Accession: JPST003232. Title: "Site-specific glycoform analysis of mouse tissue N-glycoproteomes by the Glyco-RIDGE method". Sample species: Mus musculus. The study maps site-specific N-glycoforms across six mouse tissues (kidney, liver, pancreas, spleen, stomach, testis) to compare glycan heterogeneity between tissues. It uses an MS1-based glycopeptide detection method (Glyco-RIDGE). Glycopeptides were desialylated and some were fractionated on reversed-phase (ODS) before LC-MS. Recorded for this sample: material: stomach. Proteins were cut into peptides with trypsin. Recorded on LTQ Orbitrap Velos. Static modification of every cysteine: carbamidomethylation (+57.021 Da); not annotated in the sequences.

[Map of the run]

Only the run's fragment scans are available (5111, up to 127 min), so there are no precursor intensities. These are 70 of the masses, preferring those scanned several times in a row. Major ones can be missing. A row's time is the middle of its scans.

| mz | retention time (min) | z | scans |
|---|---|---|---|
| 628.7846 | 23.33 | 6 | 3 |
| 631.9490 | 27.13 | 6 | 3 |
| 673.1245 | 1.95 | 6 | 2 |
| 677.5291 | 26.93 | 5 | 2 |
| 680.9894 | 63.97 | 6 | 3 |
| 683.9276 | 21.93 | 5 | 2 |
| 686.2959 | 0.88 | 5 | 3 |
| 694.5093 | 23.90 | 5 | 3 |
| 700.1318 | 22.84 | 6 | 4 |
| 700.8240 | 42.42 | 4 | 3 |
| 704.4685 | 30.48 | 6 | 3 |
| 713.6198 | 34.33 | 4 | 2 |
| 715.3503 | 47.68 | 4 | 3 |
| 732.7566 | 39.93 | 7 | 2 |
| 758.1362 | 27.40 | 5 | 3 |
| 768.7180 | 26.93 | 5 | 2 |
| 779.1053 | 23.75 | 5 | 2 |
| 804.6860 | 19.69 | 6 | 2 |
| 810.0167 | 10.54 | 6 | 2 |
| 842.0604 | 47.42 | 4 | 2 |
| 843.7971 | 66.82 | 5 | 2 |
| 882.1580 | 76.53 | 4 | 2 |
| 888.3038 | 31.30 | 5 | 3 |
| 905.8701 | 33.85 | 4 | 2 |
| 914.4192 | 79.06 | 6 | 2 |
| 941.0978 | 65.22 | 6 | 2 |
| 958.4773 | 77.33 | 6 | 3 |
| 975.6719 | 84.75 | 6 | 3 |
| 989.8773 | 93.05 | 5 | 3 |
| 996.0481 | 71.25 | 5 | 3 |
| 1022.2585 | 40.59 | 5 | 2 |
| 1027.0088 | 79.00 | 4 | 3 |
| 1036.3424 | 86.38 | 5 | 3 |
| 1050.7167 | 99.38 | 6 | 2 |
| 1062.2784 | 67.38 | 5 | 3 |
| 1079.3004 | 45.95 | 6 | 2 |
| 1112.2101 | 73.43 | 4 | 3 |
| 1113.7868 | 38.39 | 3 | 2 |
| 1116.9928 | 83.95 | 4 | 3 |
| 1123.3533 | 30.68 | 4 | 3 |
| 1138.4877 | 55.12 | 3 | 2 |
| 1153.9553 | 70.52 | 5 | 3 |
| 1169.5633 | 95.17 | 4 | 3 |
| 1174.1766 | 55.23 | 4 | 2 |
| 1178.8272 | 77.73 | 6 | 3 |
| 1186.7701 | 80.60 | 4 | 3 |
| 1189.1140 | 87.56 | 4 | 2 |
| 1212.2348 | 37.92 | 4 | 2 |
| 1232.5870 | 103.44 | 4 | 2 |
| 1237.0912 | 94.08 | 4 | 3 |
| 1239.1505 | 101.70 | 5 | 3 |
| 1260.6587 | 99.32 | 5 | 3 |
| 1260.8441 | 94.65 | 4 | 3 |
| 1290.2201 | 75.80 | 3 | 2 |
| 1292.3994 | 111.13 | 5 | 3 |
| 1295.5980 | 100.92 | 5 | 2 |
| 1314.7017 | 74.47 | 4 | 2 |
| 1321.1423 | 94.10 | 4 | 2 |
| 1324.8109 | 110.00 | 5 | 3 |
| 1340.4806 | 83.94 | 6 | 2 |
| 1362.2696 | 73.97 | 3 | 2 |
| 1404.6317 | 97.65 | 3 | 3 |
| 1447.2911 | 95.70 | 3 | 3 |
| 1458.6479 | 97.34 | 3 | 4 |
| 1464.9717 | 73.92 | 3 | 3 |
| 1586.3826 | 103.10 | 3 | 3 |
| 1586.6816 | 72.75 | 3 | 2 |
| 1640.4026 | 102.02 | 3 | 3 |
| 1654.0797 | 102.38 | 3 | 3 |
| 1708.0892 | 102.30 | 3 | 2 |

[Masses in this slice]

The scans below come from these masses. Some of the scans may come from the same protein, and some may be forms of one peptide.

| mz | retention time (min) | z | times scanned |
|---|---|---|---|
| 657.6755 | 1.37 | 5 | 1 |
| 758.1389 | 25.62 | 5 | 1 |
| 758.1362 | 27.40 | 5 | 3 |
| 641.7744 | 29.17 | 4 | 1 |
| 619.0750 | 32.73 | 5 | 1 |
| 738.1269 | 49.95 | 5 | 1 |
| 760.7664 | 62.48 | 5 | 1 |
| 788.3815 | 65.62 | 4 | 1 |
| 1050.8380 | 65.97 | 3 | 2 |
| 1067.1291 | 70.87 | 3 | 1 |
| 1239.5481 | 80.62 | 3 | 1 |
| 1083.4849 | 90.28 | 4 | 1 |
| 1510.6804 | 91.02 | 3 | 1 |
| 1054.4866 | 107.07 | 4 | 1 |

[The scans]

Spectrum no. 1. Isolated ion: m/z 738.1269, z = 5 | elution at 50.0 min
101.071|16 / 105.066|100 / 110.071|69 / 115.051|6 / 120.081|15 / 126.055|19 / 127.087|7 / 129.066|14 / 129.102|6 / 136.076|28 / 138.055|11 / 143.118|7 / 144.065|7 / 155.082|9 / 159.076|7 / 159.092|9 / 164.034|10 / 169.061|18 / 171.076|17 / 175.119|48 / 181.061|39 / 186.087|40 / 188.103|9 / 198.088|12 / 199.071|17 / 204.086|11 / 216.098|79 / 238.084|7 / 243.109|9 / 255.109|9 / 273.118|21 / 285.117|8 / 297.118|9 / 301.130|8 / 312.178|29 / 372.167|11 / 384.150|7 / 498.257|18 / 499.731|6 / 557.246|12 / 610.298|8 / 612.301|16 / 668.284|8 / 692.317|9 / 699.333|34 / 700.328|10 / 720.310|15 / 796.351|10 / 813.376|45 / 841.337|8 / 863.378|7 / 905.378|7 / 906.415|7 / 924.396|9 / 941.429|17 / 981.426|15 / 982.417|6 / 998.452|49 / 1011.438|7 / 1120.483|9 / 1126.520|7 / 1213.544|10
ID: SQGQSFHYGQTGGQGLSSHQGQTDSQGQNSNWHR
Confidence: 0.90
Peak annotations: immonium Q 101.07 | immonium H 110.07 | internal-GG 115.05 | immonium F 120.08 | immonium Y 136.08 | internal-TG 159.08 | immonium W 159.09 | y(1) 175.12 | internal-QG 186.09 | a(2) 188.10 | b(2)-H2O 198.09 | b(2)-NH3 199.07 | b(2) 216.10 | internal-QN 243.11 | b(3)-H2O 255.11 | b(3) 273.12 | internal-HY 301.13 | y(2) 312.18 | internal-SFH 372.17 | b(4)-NH3 384.15 | y(3) 498.26 | y(8)(2+) 499.73 | y(4) 612.30 | b(13)(2+) 668.28 | y(5) 699.33 | y(6)-NH3 796.35 | y(6) 813.38 | y(15)-NH3(2+) 863.38 | y(7) 941.43 | y(8)-NH3 981.43 | y(8) 998.45 | b(10) 1120.48 | y(9) 1126.52 | y(10) 1213.54

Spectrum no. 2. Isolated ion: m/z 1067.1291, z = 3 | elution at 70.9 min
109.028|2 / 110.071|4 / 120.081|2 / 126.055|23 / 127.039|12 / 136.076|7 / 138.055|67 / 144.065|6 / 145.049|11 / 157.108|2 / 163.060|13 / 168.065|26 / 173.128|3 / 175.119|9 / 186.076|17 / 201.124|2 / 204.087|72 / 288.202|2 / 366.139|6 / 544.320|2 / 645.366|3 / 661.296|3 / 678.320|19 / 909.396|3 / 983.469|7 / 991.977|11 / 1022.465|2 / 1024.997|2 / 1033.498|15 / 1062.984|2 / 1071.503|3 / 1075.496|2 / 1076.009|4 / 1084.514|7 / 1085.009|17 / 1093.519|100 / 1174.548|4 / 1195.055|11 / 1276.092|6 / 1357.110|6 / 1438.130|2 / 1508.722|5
ID: RGTFTDCALAN[Glycan:HexNAc2Hex4Fuc1]M[Oxidation]TQQIR
Confidence: 0.90
Peak annotations: immonium F 120.08 | HexNAc fragment oxonium 138.06 | HexNAc fragment oxonium 144.07 | y(1)-H2O 157.11 | HexNAc-2H2O oxonium 168.07 | y(1) 175.12 | HexNAc-H2O oxonium 186.08 | HexNAc oxonium 204.09 | y(2) 288.20 | HexHexNAc oxonium 366.14 | y(4) 544.32 | y(5) 645.37 | b(6)-NH3 661.30 | b(6) 678.32 | b(8) 909.40 | b(9) 1022.47 | b(10)-H2O 1075.50 | b(10) 1093.52 | Y1+Fuc(2+) 1174.55 | Y2+Fuc(2+) 1276.09

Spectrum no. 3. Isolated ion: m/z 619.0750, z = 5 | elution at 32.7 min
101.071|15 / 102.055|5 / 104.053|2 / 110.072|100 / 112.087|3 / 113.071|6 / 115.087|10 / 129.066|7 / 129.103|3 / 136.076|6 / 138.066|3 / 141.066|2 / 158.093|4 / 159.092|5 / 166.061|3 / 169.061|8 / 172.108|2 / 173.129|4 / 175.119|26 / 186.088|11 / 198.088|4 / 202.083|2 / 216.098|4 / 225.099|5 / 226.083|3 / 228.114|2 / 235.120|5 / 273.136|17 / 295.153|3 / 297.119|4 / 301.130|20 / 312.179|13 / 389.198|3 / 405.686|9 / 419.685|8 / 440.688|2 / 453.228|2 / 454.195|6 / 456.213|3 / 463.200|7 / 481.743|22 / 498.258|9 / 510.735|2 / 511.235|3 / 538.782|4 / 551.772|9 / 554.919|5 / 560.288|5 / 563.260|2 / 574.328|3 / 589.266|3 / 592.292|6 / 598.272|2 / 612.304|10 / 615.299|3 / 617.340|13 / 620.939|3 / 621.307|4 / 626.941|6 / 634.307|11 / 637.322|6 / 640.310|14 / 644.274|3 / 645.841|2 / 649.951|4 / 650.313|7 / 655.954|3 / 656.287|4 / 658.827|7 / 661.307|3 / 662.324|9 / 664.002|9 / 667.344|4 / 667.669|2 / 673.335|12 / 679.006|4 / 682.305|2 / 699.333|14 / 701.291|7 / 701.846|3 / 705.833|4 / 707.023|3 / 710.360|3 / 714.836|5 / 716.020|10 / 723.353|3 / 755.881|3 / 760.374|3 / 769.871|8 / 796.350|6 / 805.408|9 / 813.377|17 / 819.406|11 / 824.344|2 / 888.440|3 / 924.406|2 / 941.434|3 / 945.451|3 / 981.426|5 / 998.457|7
ID: HYGQTGGHSLSSHQGQTDSQGQNSNWHR
Confidence: 0.99
Peak annotations: immonium Q 101.07 | immonium H 110.07 | immonium R-NH3 112.09 | immonium Y 136.08 | y(1)-NH3 158.09 | immonium W 159.09 | y(1) 175.12 | internal-GQ 186.09 | internal-SQ-H2O 198.09 | internal-NS 202.08 | internal-SQ 216.10 | internal-HS 225.10 | a(2) 273.14 | y(2)-NH3 295.15 | b(2) 301.13 | y(2) 312.18 | b(8)(2+) 419.69 | b(9)-H2O(2+) 454.20 | b(9)(2+) 463.20 | y(3) 498.26 | b(10)-H2O(2+) 510.74 | b(10)-H2O(2+) isotope 511.24 | b(16)(3+) 554.92 | b(11)(2+) 563.26 | y(10)-H2O(2+) 598.27 | y(4) 612.30 | b(18)(3+) 626.94 | b(6) 644.27 | b(19)(3+) 655.95 | y(17)(3+) 656.29 | y(5)-NH3 682.31 | y(5) 699.33 | y(6)-NH3 796.35 | y(6) 813.38 | y(7)-NH3 924.41 | y(7) 941.43 | y(8)-NH3 981.43 | y(8) 998.46

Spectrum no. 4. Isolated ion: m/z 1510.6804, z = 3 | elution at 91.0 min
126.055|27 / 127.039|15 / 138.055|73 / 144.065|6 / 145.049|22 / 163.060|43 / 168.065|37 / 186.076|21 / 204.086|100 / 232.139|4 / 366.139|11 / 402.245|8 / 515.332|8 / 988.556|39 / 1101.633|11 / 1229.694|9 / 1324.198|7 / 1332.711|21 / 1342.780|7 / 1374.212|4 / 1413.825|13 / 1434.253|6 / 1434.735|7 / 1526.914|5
ID: NGSAGQLSQSAHLALQLPYNVLGLGR, glycosylated (about 1865 Da of glycan, composition uncertain), taking the precursor as the M+1 isotope peak
Confidence: 0.90
Peak annotations: HexNAc fragment oxonium 138.06 | HexNAc fragment oxonium 144.07 | HexNAc-2H2O oxonium 168.07 | HexNAc-H2O oxonium 186.08 | HexNAc oxonium 204.09 | y(2) 232.14 | HexHexNAc oxonium 366.14 | y(4) 402.25 | y(5) 515.33 | y(9) 988.56 | y(10) 1101.63 | y(11) 1229.69 | Y0(2+) 1332.71 | y(12) 1342.78 | y(13) 1413.83 | Y1(2+) 1434.25 | y(14) 1526.91

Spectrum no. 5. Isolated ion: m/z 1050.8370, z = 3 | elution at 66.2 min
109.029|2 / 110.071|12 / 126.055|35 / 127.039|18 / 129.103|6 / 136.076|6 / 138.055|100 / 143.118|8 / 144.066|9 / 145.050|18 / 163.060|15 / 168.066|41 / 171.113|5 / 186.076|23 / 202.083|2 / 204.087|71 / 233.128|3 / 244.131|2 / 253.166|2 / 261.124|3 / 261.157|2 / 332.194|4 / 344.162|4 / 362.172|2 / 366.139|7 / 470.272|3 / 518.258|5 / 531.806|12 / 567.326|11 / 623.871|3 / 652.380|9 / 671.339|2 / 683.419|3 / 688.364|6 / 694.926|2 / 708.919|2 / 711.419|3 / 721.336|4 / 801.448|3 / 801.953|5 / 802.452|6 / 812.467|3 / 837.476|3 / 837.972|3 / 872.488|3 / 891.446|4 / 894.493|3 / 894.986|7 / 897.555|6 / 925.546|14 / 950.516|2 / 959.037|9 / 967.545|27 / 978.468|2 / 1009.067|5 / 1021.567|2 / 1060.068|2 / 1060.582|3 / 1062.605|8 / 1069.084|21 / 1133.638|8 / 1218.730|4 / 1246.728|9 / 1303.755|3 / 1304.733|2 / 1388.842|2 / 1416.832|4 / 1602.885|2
ID: LRAEQITIHAIGIGEAN[Glycan:HexNAc2Hex5]K
Confidence: 0.90
Peak annotations: immonium H 110.07 | y(1)-H2O 129.10 | HexNAc fragment oxonium 138.06 | internal-IG-CO 143.12 | HexNAc fragment oxonium 144.07 | HexNAc-2H2O oxonium 168.07 | internal-IG 171.11 | HexNAc-H2O oxonium 186.08 | HexNAc oxonium 204.09 | y(2)-NH3 244.13 | b(2)-NH3 253.17 | y(2) 261.16 | y(3) 332.19 | HexHexNAc oxonium 366.14 | b(4) 470.27 | y(5) 518.26 | b(9)(2+) 531.81 | b(10)(2+) 567.33 | b(11)(2+) 623.87 | b(12)(2+) 652.38 | y(7)-NH3 671.34 | a(6) 683.42 | y(7) 688.36 | b(13)(2+) 708.92 | b(6) 711.42 | y(8) 801.45 | b(15)(2+) 801.95 | b(15)(2+) isotope 802.45 | b(7) 812.47 | b(16)(2+) 837.48 | b(16)(2+) isotope 837.97 | y(9) 872.49 | b(17)(2+) 894.49 | a(8) 897.56 | b(8) 925.55 | Y0(2+) 967.55 | b(9) 1062.61 | Y1(2+) 1069.08 | b(10) 1133.64 | a(11) 1218.73 | b(11) 1246.73 | b(12) 1303.76 | a(13) 1388.84 | b(13) 1416.83 | b(15) 1602.89

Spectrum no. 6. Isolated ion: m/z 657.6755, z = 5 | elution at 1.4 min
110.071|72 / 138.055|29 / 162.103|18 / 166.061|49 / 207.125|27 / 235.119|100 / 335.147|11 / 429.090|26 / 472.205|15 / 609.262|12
ID: PHPHSSSRPQSHTSNQCNQCTCSHHCR
Confidence: 0.60
Other possibilities: anything else (confidence 0.40)
Peak annotations: immonium H 110.07 | a(2) 207.13 | b(2) 235.12 | y(2) 335.15 | y(3) 472.21 | y(4) 609.26

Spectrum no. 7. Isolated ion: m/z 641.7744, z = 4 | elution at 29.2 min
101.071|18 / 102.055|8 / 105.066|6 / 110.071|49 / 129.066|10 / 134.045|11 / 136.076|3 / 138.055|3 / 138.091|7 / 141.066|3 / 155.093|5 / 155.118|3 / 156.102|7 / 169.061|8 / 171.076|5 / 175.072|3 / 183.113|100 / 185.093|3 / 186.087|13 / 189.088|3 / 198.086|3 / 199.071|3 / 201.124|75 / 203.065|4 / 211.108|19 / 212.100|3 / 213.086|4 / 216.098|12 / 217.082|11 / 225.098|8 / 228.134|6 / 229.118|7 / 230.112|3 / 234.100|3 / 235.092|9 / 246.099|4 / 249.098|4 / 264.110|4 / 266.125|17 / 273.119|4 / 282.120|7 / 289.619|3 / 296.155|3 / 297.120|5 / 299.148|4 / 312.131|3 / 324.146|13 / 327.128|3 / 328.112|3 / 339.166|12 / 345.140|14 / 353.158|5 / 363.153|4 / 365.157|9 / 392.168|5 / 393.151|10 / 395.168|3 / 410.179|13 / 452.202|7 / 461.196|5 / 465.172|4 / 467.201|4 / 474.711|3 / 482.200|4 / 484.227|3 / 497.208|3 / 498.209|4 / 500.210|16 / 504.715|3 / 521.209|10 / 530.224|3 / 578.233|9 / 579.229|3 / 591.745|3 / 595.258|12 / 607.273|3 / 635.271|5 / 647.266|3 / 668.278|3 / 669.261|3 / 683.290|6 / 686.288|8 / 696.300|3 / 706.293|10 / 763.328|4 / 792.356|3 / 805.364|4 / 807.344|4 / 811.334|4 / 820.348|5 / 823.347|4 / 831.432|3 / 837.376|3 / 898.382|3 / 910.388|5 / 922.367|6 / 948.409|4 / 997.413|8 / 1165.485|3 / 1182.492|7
ID: EVQGSHQGQTDSQGQSSHWHQTD
Confidence: 0.99
Peak annotations: immonium Q 101.07 | a(1) 102.06 | immonium H 110.07 | y(1) 134.05 | a(2) 201.12 | b(2)-H2O 211.11 | y(2)-H2O 217.08 | b(2) 229.12 | y(2) 235.09 | internal-GSH-H2O 264.11 | internal-QGS 273.12 | internal-GSH 282.12 | internal-SSH 312.13 | b(3)-H2O 339.17 | y(3)-H2O 345.14 | internal-SHQ 353.16 | y(3) 363.15 | internal-QGSH 410.18 | internal-WHQ 452.20 | y(4)-H2O 482.20 | internal-SSHW 498.21 | y(4) 500.21 | y(10)(2+) 591.75 | y(11)-NH3(2+) 647.27 | y(5)-H2O 668.28 | y(5)-NH3 669.26 | b(13)-NH3(2+) 683.29 | y(5) 686.29 | b(8)-H2O 805.36 | y(6) 823.35 | y(7) 910.39 | y(8) 997.41 | y(10) 1182.49

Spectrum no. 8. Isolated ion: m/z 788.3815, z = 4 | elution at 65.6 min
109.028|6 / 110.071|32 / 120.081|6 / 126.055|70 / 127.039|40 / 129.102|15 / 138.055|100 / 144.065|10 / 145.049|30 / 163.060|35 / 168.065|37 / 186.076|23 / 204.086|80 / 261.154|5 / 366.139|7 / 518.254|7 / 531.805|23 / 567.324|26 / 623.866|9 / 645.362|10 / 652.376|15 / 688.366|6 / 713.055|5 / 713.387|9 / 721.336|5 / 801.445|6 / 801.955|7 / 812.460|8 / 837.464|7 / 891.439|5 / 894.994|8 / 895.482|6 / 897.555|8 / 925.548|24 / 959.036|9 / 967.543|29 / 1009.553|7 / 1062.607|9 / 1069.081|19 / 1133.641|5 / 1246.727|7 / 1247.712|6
ID: LRAEQITIHAIGIGEAN[Glycan:HexNAc2Hex5]K
Confidence: 0.90
Peak annotations: immonium H 110.07 | y(1)-H2O 129.10 | HexNAc fragment oxonium 138.06 | HexNAc fragment oxonium 144.07 | HexNAc-2H2O oxonium 168.07 | HexNAc-H2O oxonium 186.08 | HexNAc oxonium 204.09 | y(2) 261.15 | HexHexNAc oxonium 366.14 | y(5) 518.25 | b(9)(2+) 531.81 | b(10)(2+) 567.32 | b(11)(2+) 623.87 | Y0(3+) 645.36 | b(12)(2+) 652.38 | y(7) 688.37 | Y1(3+) 713.06 | Y1(3+) isotope 713.39 | y(8) 801.45 | b(15)(2+) 801.96 | b(7) 812.46 | b(16)(2+) 837.46 | a(8) 897.56 | b(8) 925.55 | Y0(2+) 967.54 | y(10) 1009.55 | b(9) 1062.61 | Y1(2+) 1069.08 | b(10) 1133.64 | b(11) 1246.73

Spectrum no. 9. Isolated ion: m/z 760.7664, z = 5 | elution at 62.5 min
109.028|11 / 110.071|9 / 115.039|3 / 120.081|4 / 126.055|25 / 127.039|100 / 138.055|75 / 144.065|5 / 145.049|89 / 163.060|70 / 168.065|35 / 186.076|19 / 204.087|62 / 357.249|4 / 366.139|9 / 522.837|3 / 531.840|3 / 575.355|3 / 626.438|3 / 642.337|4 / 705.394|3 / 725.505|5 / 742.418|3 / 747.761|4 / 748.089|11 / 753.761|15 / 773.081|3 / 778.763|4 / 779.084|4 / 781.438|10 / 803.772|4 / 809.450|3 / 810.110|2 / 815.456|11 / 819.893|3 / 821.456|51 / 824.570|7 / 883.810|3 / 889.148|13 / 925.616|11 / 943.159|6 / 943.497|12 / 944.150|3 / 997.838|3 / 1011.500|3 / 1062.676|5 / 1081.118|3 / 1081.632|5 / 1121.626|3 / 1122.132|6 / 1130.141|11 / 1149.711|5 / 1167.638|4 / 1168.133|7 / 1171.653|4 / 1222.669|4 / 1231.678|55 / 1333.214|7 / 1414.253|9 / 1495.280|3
ID: WDRIAPASN[Glycan:HexNAc2Hex7]VSHTVVLRPLK
Confidence: 0.90
Peak annotations: immonium H 110.07 | HexNAc fragment oxonium 138.06 | HexNAc fragment oxonium 144.07 | HexNAc-2H2O oxonium 168.07 | HexNAc-H2O oxonium 186.08 | HexNAc oxonium 204.09 | y(3) 357.25 | HexHexNAc oxonium 366.14 | y(9)-H2O(2+) 522.84 | y(9)(2+) 531.84 | y(10)(2+) 575.36 | y(5) 626.44 | b(5) 642.34 | y(6) 725.51 | Y0(3+) 753.76 | Y1(3+) 821.46 | y(7) 824.57 | Y2(3+) 889.15 | y(8) 925.62 | Y3(3+) 943.16 | b(17)-NH3(2+) 943.50 | b(9) 1011.50 | y(9) 1062.68 | Y0(2+) 1130.14 | y(10) 1149.71 | Y1(2+) 1231.68 | Y2(2+) 1333.21 | Y3(2+) 1414.25 | Y4(2+) 1495.28

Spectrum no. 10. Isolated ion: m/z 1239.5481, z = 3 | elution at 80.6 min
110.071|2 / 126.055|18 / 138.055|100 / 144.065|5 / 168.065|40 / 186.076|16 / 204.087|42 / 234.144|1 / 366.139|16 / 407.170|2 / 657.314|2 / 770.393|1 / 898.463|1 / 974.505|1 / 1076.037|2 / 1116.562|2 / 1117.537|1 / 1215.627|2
ID: YWGIHLQAFVQNGTVSK plus an N-glycan near 1769 Da; its composition is open
Confidence: 0.90
Peak annotations: immonium H 110.07 | HexNAc fragment oxonium 138.06 | HexNAc fragment oxonium 144.07 | HexNAc-2H2O oxonium 168.07 | HexNAc-H2O oxonium 186.08 | HexNAc oxonium 204.09 | y(2) 234.14 | HexHexNAc oxonium 366.14 | b(3) 407.17 | b(5) 657.31 | b(6) 770.39 | b(7) 898.46 | Y0(2+) 974.51 | Y1(2+) 1076.04 | b(9) 1116.56 | b(10) 1215.63

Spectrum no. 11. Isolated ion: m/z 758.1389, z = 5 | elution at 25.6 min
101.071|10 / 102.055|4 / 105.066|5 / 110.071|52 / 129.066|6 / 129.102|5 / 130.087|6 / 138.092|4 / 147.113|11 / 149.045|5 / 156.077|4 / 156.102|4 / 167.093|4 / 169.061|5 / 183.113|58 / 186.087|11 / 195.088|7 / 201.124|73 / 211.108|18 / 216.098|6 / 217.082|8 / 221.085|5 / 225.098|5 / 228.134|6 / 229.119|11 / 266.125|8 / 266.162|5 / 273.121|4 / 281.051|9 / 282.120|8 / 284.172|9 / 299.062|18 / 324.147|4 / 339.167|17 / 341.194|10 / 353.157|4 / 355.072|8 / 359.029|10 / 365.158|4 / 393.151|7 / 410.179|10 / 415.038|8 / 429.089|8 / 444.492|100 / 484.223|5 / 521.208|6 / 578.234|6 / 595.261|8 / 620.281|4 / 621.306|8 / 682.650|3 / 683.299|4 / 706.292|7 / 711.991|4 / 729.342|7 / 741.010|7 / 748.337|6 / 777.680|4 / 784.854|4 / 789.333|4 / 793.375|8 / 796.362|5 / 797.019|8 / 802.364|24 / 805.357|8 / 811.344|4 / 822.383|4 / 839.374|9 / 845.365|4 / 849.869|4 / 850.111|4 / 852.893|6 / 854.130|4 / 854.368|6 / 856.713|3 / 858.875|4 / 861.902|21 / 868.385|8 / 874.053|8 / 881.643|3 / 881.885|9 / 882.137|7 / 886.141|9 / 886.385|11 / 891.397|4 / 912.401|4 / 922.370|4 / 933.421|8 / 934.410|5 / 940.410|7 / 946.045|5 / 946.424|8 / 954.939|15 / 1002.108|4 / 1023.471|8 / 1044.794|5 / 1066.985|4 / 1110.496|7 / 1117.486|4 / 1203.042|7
ID: EVQGSHQGQTDSQGQSSHWHQTDRQGQSSQQ[Deamidated]GHK
Confidence: 0.25
Other possibilities: EVQGSHQGQTDSQGQSSHWHQTDRQGQSSQ[Deamidated]QGHK (confidence 0.25); EVQGSHQGQTDSQGQSSHWHQTDRQ[Deamidated]GQSSQQGHK (confidence 0.20); EVQGSHQGQTDSQGQSSHWHQTDRQGQ[Deamidated]SSQQGHK (confidence 0.15); anything else (confidence 0.15)
Peak annotations (top candidate): immonium Q 101.07 | a(1) 102.06 | immonium H 110.07 | y(1)-H2O 129.10 | y(1)-NH3 130.09 | y(1) 147.11 | internal-GH-CO 167.09 | internal-QG 186.09 | internal-GH 195.09 | a(2) 201.12 | b(2)-H2O 211.11 | internal-SQ 216.10 | internal-TD 217.08 | internal-SH 225.10 | internal-VQ 228.13 | b(2) 229.12 | internal-HQ 266.13 | y(2)-H2O 266.16 | internal-QGS 273.12 | internal-GSH 282.12 | y(2) 284.17 | internal-HW 324.15 | b(3)-H2O 339.17 | y(3) 341.19 | internal-SHQ 353.16 | internal-QGSH 410.18 | b(6)-H2O 620.28 | y(11)(2+) 621.31 | y(17)(3+) 682.65 | y(13)(2+) 729.34 | b(7)-H2O 748.34 | y(14)-NH3(2+) 784.85 | y(14)(2+) 793.38 | y(21)(3+) 802.36 | b(8)-H2O 805.36 | y(15)-H2O(2+) 852.89 | y(15)(2+) 861.90 | y(23)(3+) 874.05 | y(24)(3+) 912.40 | b(9)-H2O 933.42 | b(9)-NH3 934.41 | y(9)-NH3 940.41 | y(16)-NH3(2+) 946.42 | y(16)(2+) 954.94 | y(17)(2+) 1023.47 | y(18)(2+) 1066.99 | y(19)(2+) 1110.50 | y(21)(2+) 1203.04

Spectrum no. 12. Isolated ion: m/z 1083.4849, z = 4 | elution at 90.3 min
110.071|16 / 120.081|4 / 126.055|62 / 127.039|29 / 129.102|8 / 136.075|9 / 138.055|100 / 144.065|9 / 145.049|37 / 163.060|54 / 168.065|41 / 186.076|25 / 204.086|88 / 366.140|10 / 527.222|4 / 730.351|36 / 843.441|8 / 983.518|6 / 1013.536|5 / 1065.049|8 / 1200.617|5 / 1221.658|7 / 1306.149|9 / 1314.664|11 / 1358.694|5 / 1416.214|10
ID: NN[Glycan:HexNAc2Hex8]GTLYAYIFLHHAGILPWQDGK
Confidence: 0.90
Peak annotations: immonium H 110.07 | immonium F 120.08 | y(1)-H2O 129.10 | immonium Y 136.08 | HexNAc fragment oxonium 138.06 | HexNAc fragment oxonium 144.07 | HexNAc-2H2O oxonium 168.07 | HexNAc-H2O oxonium 186.08 | HexNAc oxonium 204.09 | HexHexNAc oxonium 366.14 | internal-PWQD 527.22 | y(6) 730.35 | y(7) 843.44 | y(17)(2+) 983.52 | y(9) 1013.54 | y(18)(2+) 1065.05 | y(21)(2+) 1200.62 | Y0(2+) 1314.66 | y(12) 1358.69 | Y1(2+) 1416.21

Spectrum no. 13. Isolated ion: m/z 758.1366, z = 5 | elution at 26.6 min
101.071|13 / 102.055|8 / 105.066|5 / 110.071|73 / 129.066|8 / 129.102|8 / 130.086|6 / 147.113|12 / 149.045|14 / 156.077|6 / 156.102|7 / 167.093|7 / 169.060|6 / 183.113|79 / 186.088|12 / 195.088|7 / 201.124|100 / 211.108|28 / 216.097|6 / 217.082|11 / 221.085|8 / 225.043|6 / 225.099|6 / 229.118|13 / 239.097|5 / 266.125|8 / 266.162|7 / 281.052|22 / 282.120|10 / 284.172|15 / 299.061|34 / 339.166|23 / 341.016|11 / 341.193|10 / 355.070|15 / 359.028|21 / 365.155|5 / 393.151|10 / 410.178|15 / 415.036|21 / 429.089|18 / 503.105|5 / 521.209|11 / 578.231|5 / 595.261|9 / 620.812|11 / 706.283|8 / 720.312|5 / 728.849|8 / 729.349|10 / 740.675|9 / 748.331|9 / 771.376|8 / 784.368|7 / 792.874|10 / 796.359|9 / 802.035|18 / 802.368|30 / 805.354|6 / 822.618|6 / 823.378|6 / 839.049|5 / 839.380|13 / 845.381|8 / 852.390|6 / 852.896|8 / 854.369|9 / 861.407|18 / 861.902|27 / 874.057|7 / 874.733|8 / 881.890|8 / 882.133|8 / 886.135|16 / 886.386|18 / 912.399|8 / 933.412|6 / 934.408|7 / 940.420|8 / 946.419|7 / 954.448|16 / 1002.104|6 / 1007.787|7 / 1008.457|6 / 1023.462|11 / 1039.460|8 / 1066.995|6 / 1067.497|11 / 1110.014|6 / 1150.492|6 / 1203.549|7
ID: EVQGSHQGQTDSQGQ[Deamidated]SSHWHQTDRQGQSSQQGHK
Confidence: 0.50
Other possibilities: EVQGSHQGQ[Deamidated]TDSQGQSSHWHQTDRQGQSSQQGHK (confidence 0.20); EVQGSHQGQTDSQ[Deamidated]GQSSHWHQTDRQGQSSQQGHK (confidence 0.15); anything else (confidence 0.15)
Peak annotations (top candidate): immonium Q 101.07 | a(1) 102.06 | immonium H 110.07 | y(1)-H2O 129.10 | y(1)-NH3 130.09 | y(1) 147.11 | internal-GH-CO 167.09 | internal-QG 186.09 | internal-GH 195.09 | a(2) 201.12 | b(2)-H2O 211.11 | internal-SQ 216.10 | internal-TD 217.08 | internal-SH 225.10 | b(2) 229.12 | internal-HQ 266.13 | y(2)-H2O 266.16 | internal-GSH 282.12 | y(2) 284.17 | b(3)-H2O 339.17 | y(3) 341.19 | internal-QGSH 410.18 | y(11)(2+) 620.81 | b(14)(2+) 720.31 | y(13)(2+) 728.85 | y(13)(2+) isotope 729.35 | b(7)-H2O 748.33 | y(7) 771.38 | y(14)-NH3(2+) 784.37 | y(14)(2+) 792.87 | y(21)(3+) 802.37 | b(8)-H2O 805.35 | b(8) 823.38 | y(15)-NH3(2+) 852.90 | y(15)(2+) 861.41 | y(15)(2+) isotope 861.90 | y(23)(3+) 874.06 | y(24)(3+) 912.40 | b(9)-H2O 933.41 | b(9)-NH3 934.41 | y(16)(2+) 954.45 | y(27)(3+) 1007.79 | y(10)-NH3 1067.50 | y(19)(2+) 1110.01 | b(11)-NH3 1150.49

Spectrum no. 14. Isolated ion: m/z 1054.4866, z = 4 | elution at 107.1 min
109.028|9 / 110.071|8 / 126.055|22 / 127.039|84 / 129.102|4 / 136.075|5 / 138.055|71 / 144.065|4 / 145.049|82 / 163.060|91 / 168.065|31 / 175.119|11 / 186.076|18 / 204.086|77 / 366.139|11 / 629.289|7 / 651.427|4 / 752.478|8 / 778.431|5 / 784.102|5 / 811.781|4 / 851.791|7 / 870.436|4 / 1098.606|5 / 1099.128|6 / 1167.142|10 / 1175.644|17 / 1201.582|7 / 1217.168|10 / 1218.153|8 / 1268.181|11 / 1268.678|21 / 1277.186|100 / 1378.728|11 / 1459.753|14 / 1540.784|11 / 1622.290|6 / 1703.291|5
ID: EIDRDQLMTVLAN[Glycan:HexNAc2Hex9]VTHLLIR
Confidence: 0.90
Peak annotations: immonium H 110.07 | HexNAc fragment oxonium 138.06 | HexNAc fragment oxonium 144.07 | HexNAc-2H2O oxonium 168.07 | y(1) 175.12 | HexNAc-H2O oxonium 186.08 | HexNAc oxonium 204.09 | HexHexNAc oxonium 366.14 | b(5) 629.29 | y(5) 651.43 | y(6) 752.48 | Y0(3+) 784.10 | Y1(3+) 851.79 | b(7) 870.44 | Y0(2+) 1175.64 | b(10) 1201.58 | Y1(2+) 1277.19 | Y2(2+) 1378.73 | Y3(2+) 1459.75 | Y4(2+) 1540.78

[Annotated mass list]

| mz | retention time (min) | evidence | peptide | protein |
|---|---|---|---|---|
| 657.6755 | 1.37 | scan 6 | PHPHSSSRPQSHTSNQCNQCTCSHHCR (uncertain) | Tnp2, if the peptide is right |
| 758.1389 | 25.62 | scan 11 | EVQGSHQGQTDSQGQSSHWHQTDRQGQSSQQ[Deamidated]GHK (site uncertain) | Rptn |
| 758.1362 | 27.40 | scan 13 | EVQGSHQGQTDSQGQ[Deamidated]SSHWHQTDRQGQSSQQGHK (site uncertain) | Rptn |
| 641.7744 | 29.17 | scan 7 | EVQGSHQGQTDSQGQSSHWHQTD | Rptn |
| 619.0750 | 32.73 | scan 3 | HYGQTGGHSLSSHQGQTDSQGQNSNWHR | Rptn |
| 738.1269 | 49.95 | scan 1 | SQGQSFHYGQTGGQGLSSHQGQTDSQGQNSNWHR | Rptn |
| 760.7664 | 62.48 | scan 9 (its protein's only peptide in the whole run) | WDRIAPASN[Glycan:HexNAc2Hex7]VSHTVVLRPLK | Ssr2 (rests on one peptide) |
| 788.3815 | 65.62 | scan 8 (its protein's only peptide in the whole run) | LRAEQITIHAIGIGEAN[Glycan:HexNAc2Hex5]K | Col6a5 (rests on one peptide) |
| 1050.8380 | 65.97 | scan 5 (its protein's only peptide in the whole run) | LRAEQITIHAIGIGEAN[Glycan:HexNAc2Hex5]K | Col6a5 (rests on one peptide) |
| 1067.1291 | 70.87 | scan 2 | RGTFTDCALAN[Glycan:HexNAc2Hex4Fuc1]M[Oxidation]TQQIR | Col6a2 |
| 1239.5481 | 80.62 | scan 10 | YWGIHLQAFVQNGTVSK plus an N-glycan near 1769 Da; its composition is open | Lamp2 |
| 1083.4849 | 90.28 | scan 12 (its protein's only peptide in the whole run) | NN[Glycan:HexNAc2Hex8]GTLYAYIFLHHAGILPWQDGK | Clptm1l (rests on one peptide) |
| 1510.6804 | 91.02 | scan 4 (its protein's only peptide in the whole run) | NGSAGQLSQSAHLALQLPYNVLGLGR with an N-glycan of about 1865 Da, composition not settled, taking the precursor as the M+1 isotope peak | Itfg1 (rests on one peptide) |
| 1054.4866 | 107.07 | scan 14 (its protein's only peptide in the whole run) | EIDRDQLMTVLAN[Glycan:HexNAc2Hex9]VTHLLIR | Lama1 (rests on one peptide) |

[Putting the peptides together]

- Scans 1, 3, 7, 11 and 13: 4 peptides of Repetin (Rptn, P97347). These scans cover residues 498-525, 528-561 and 613-646 of its 1118 residues.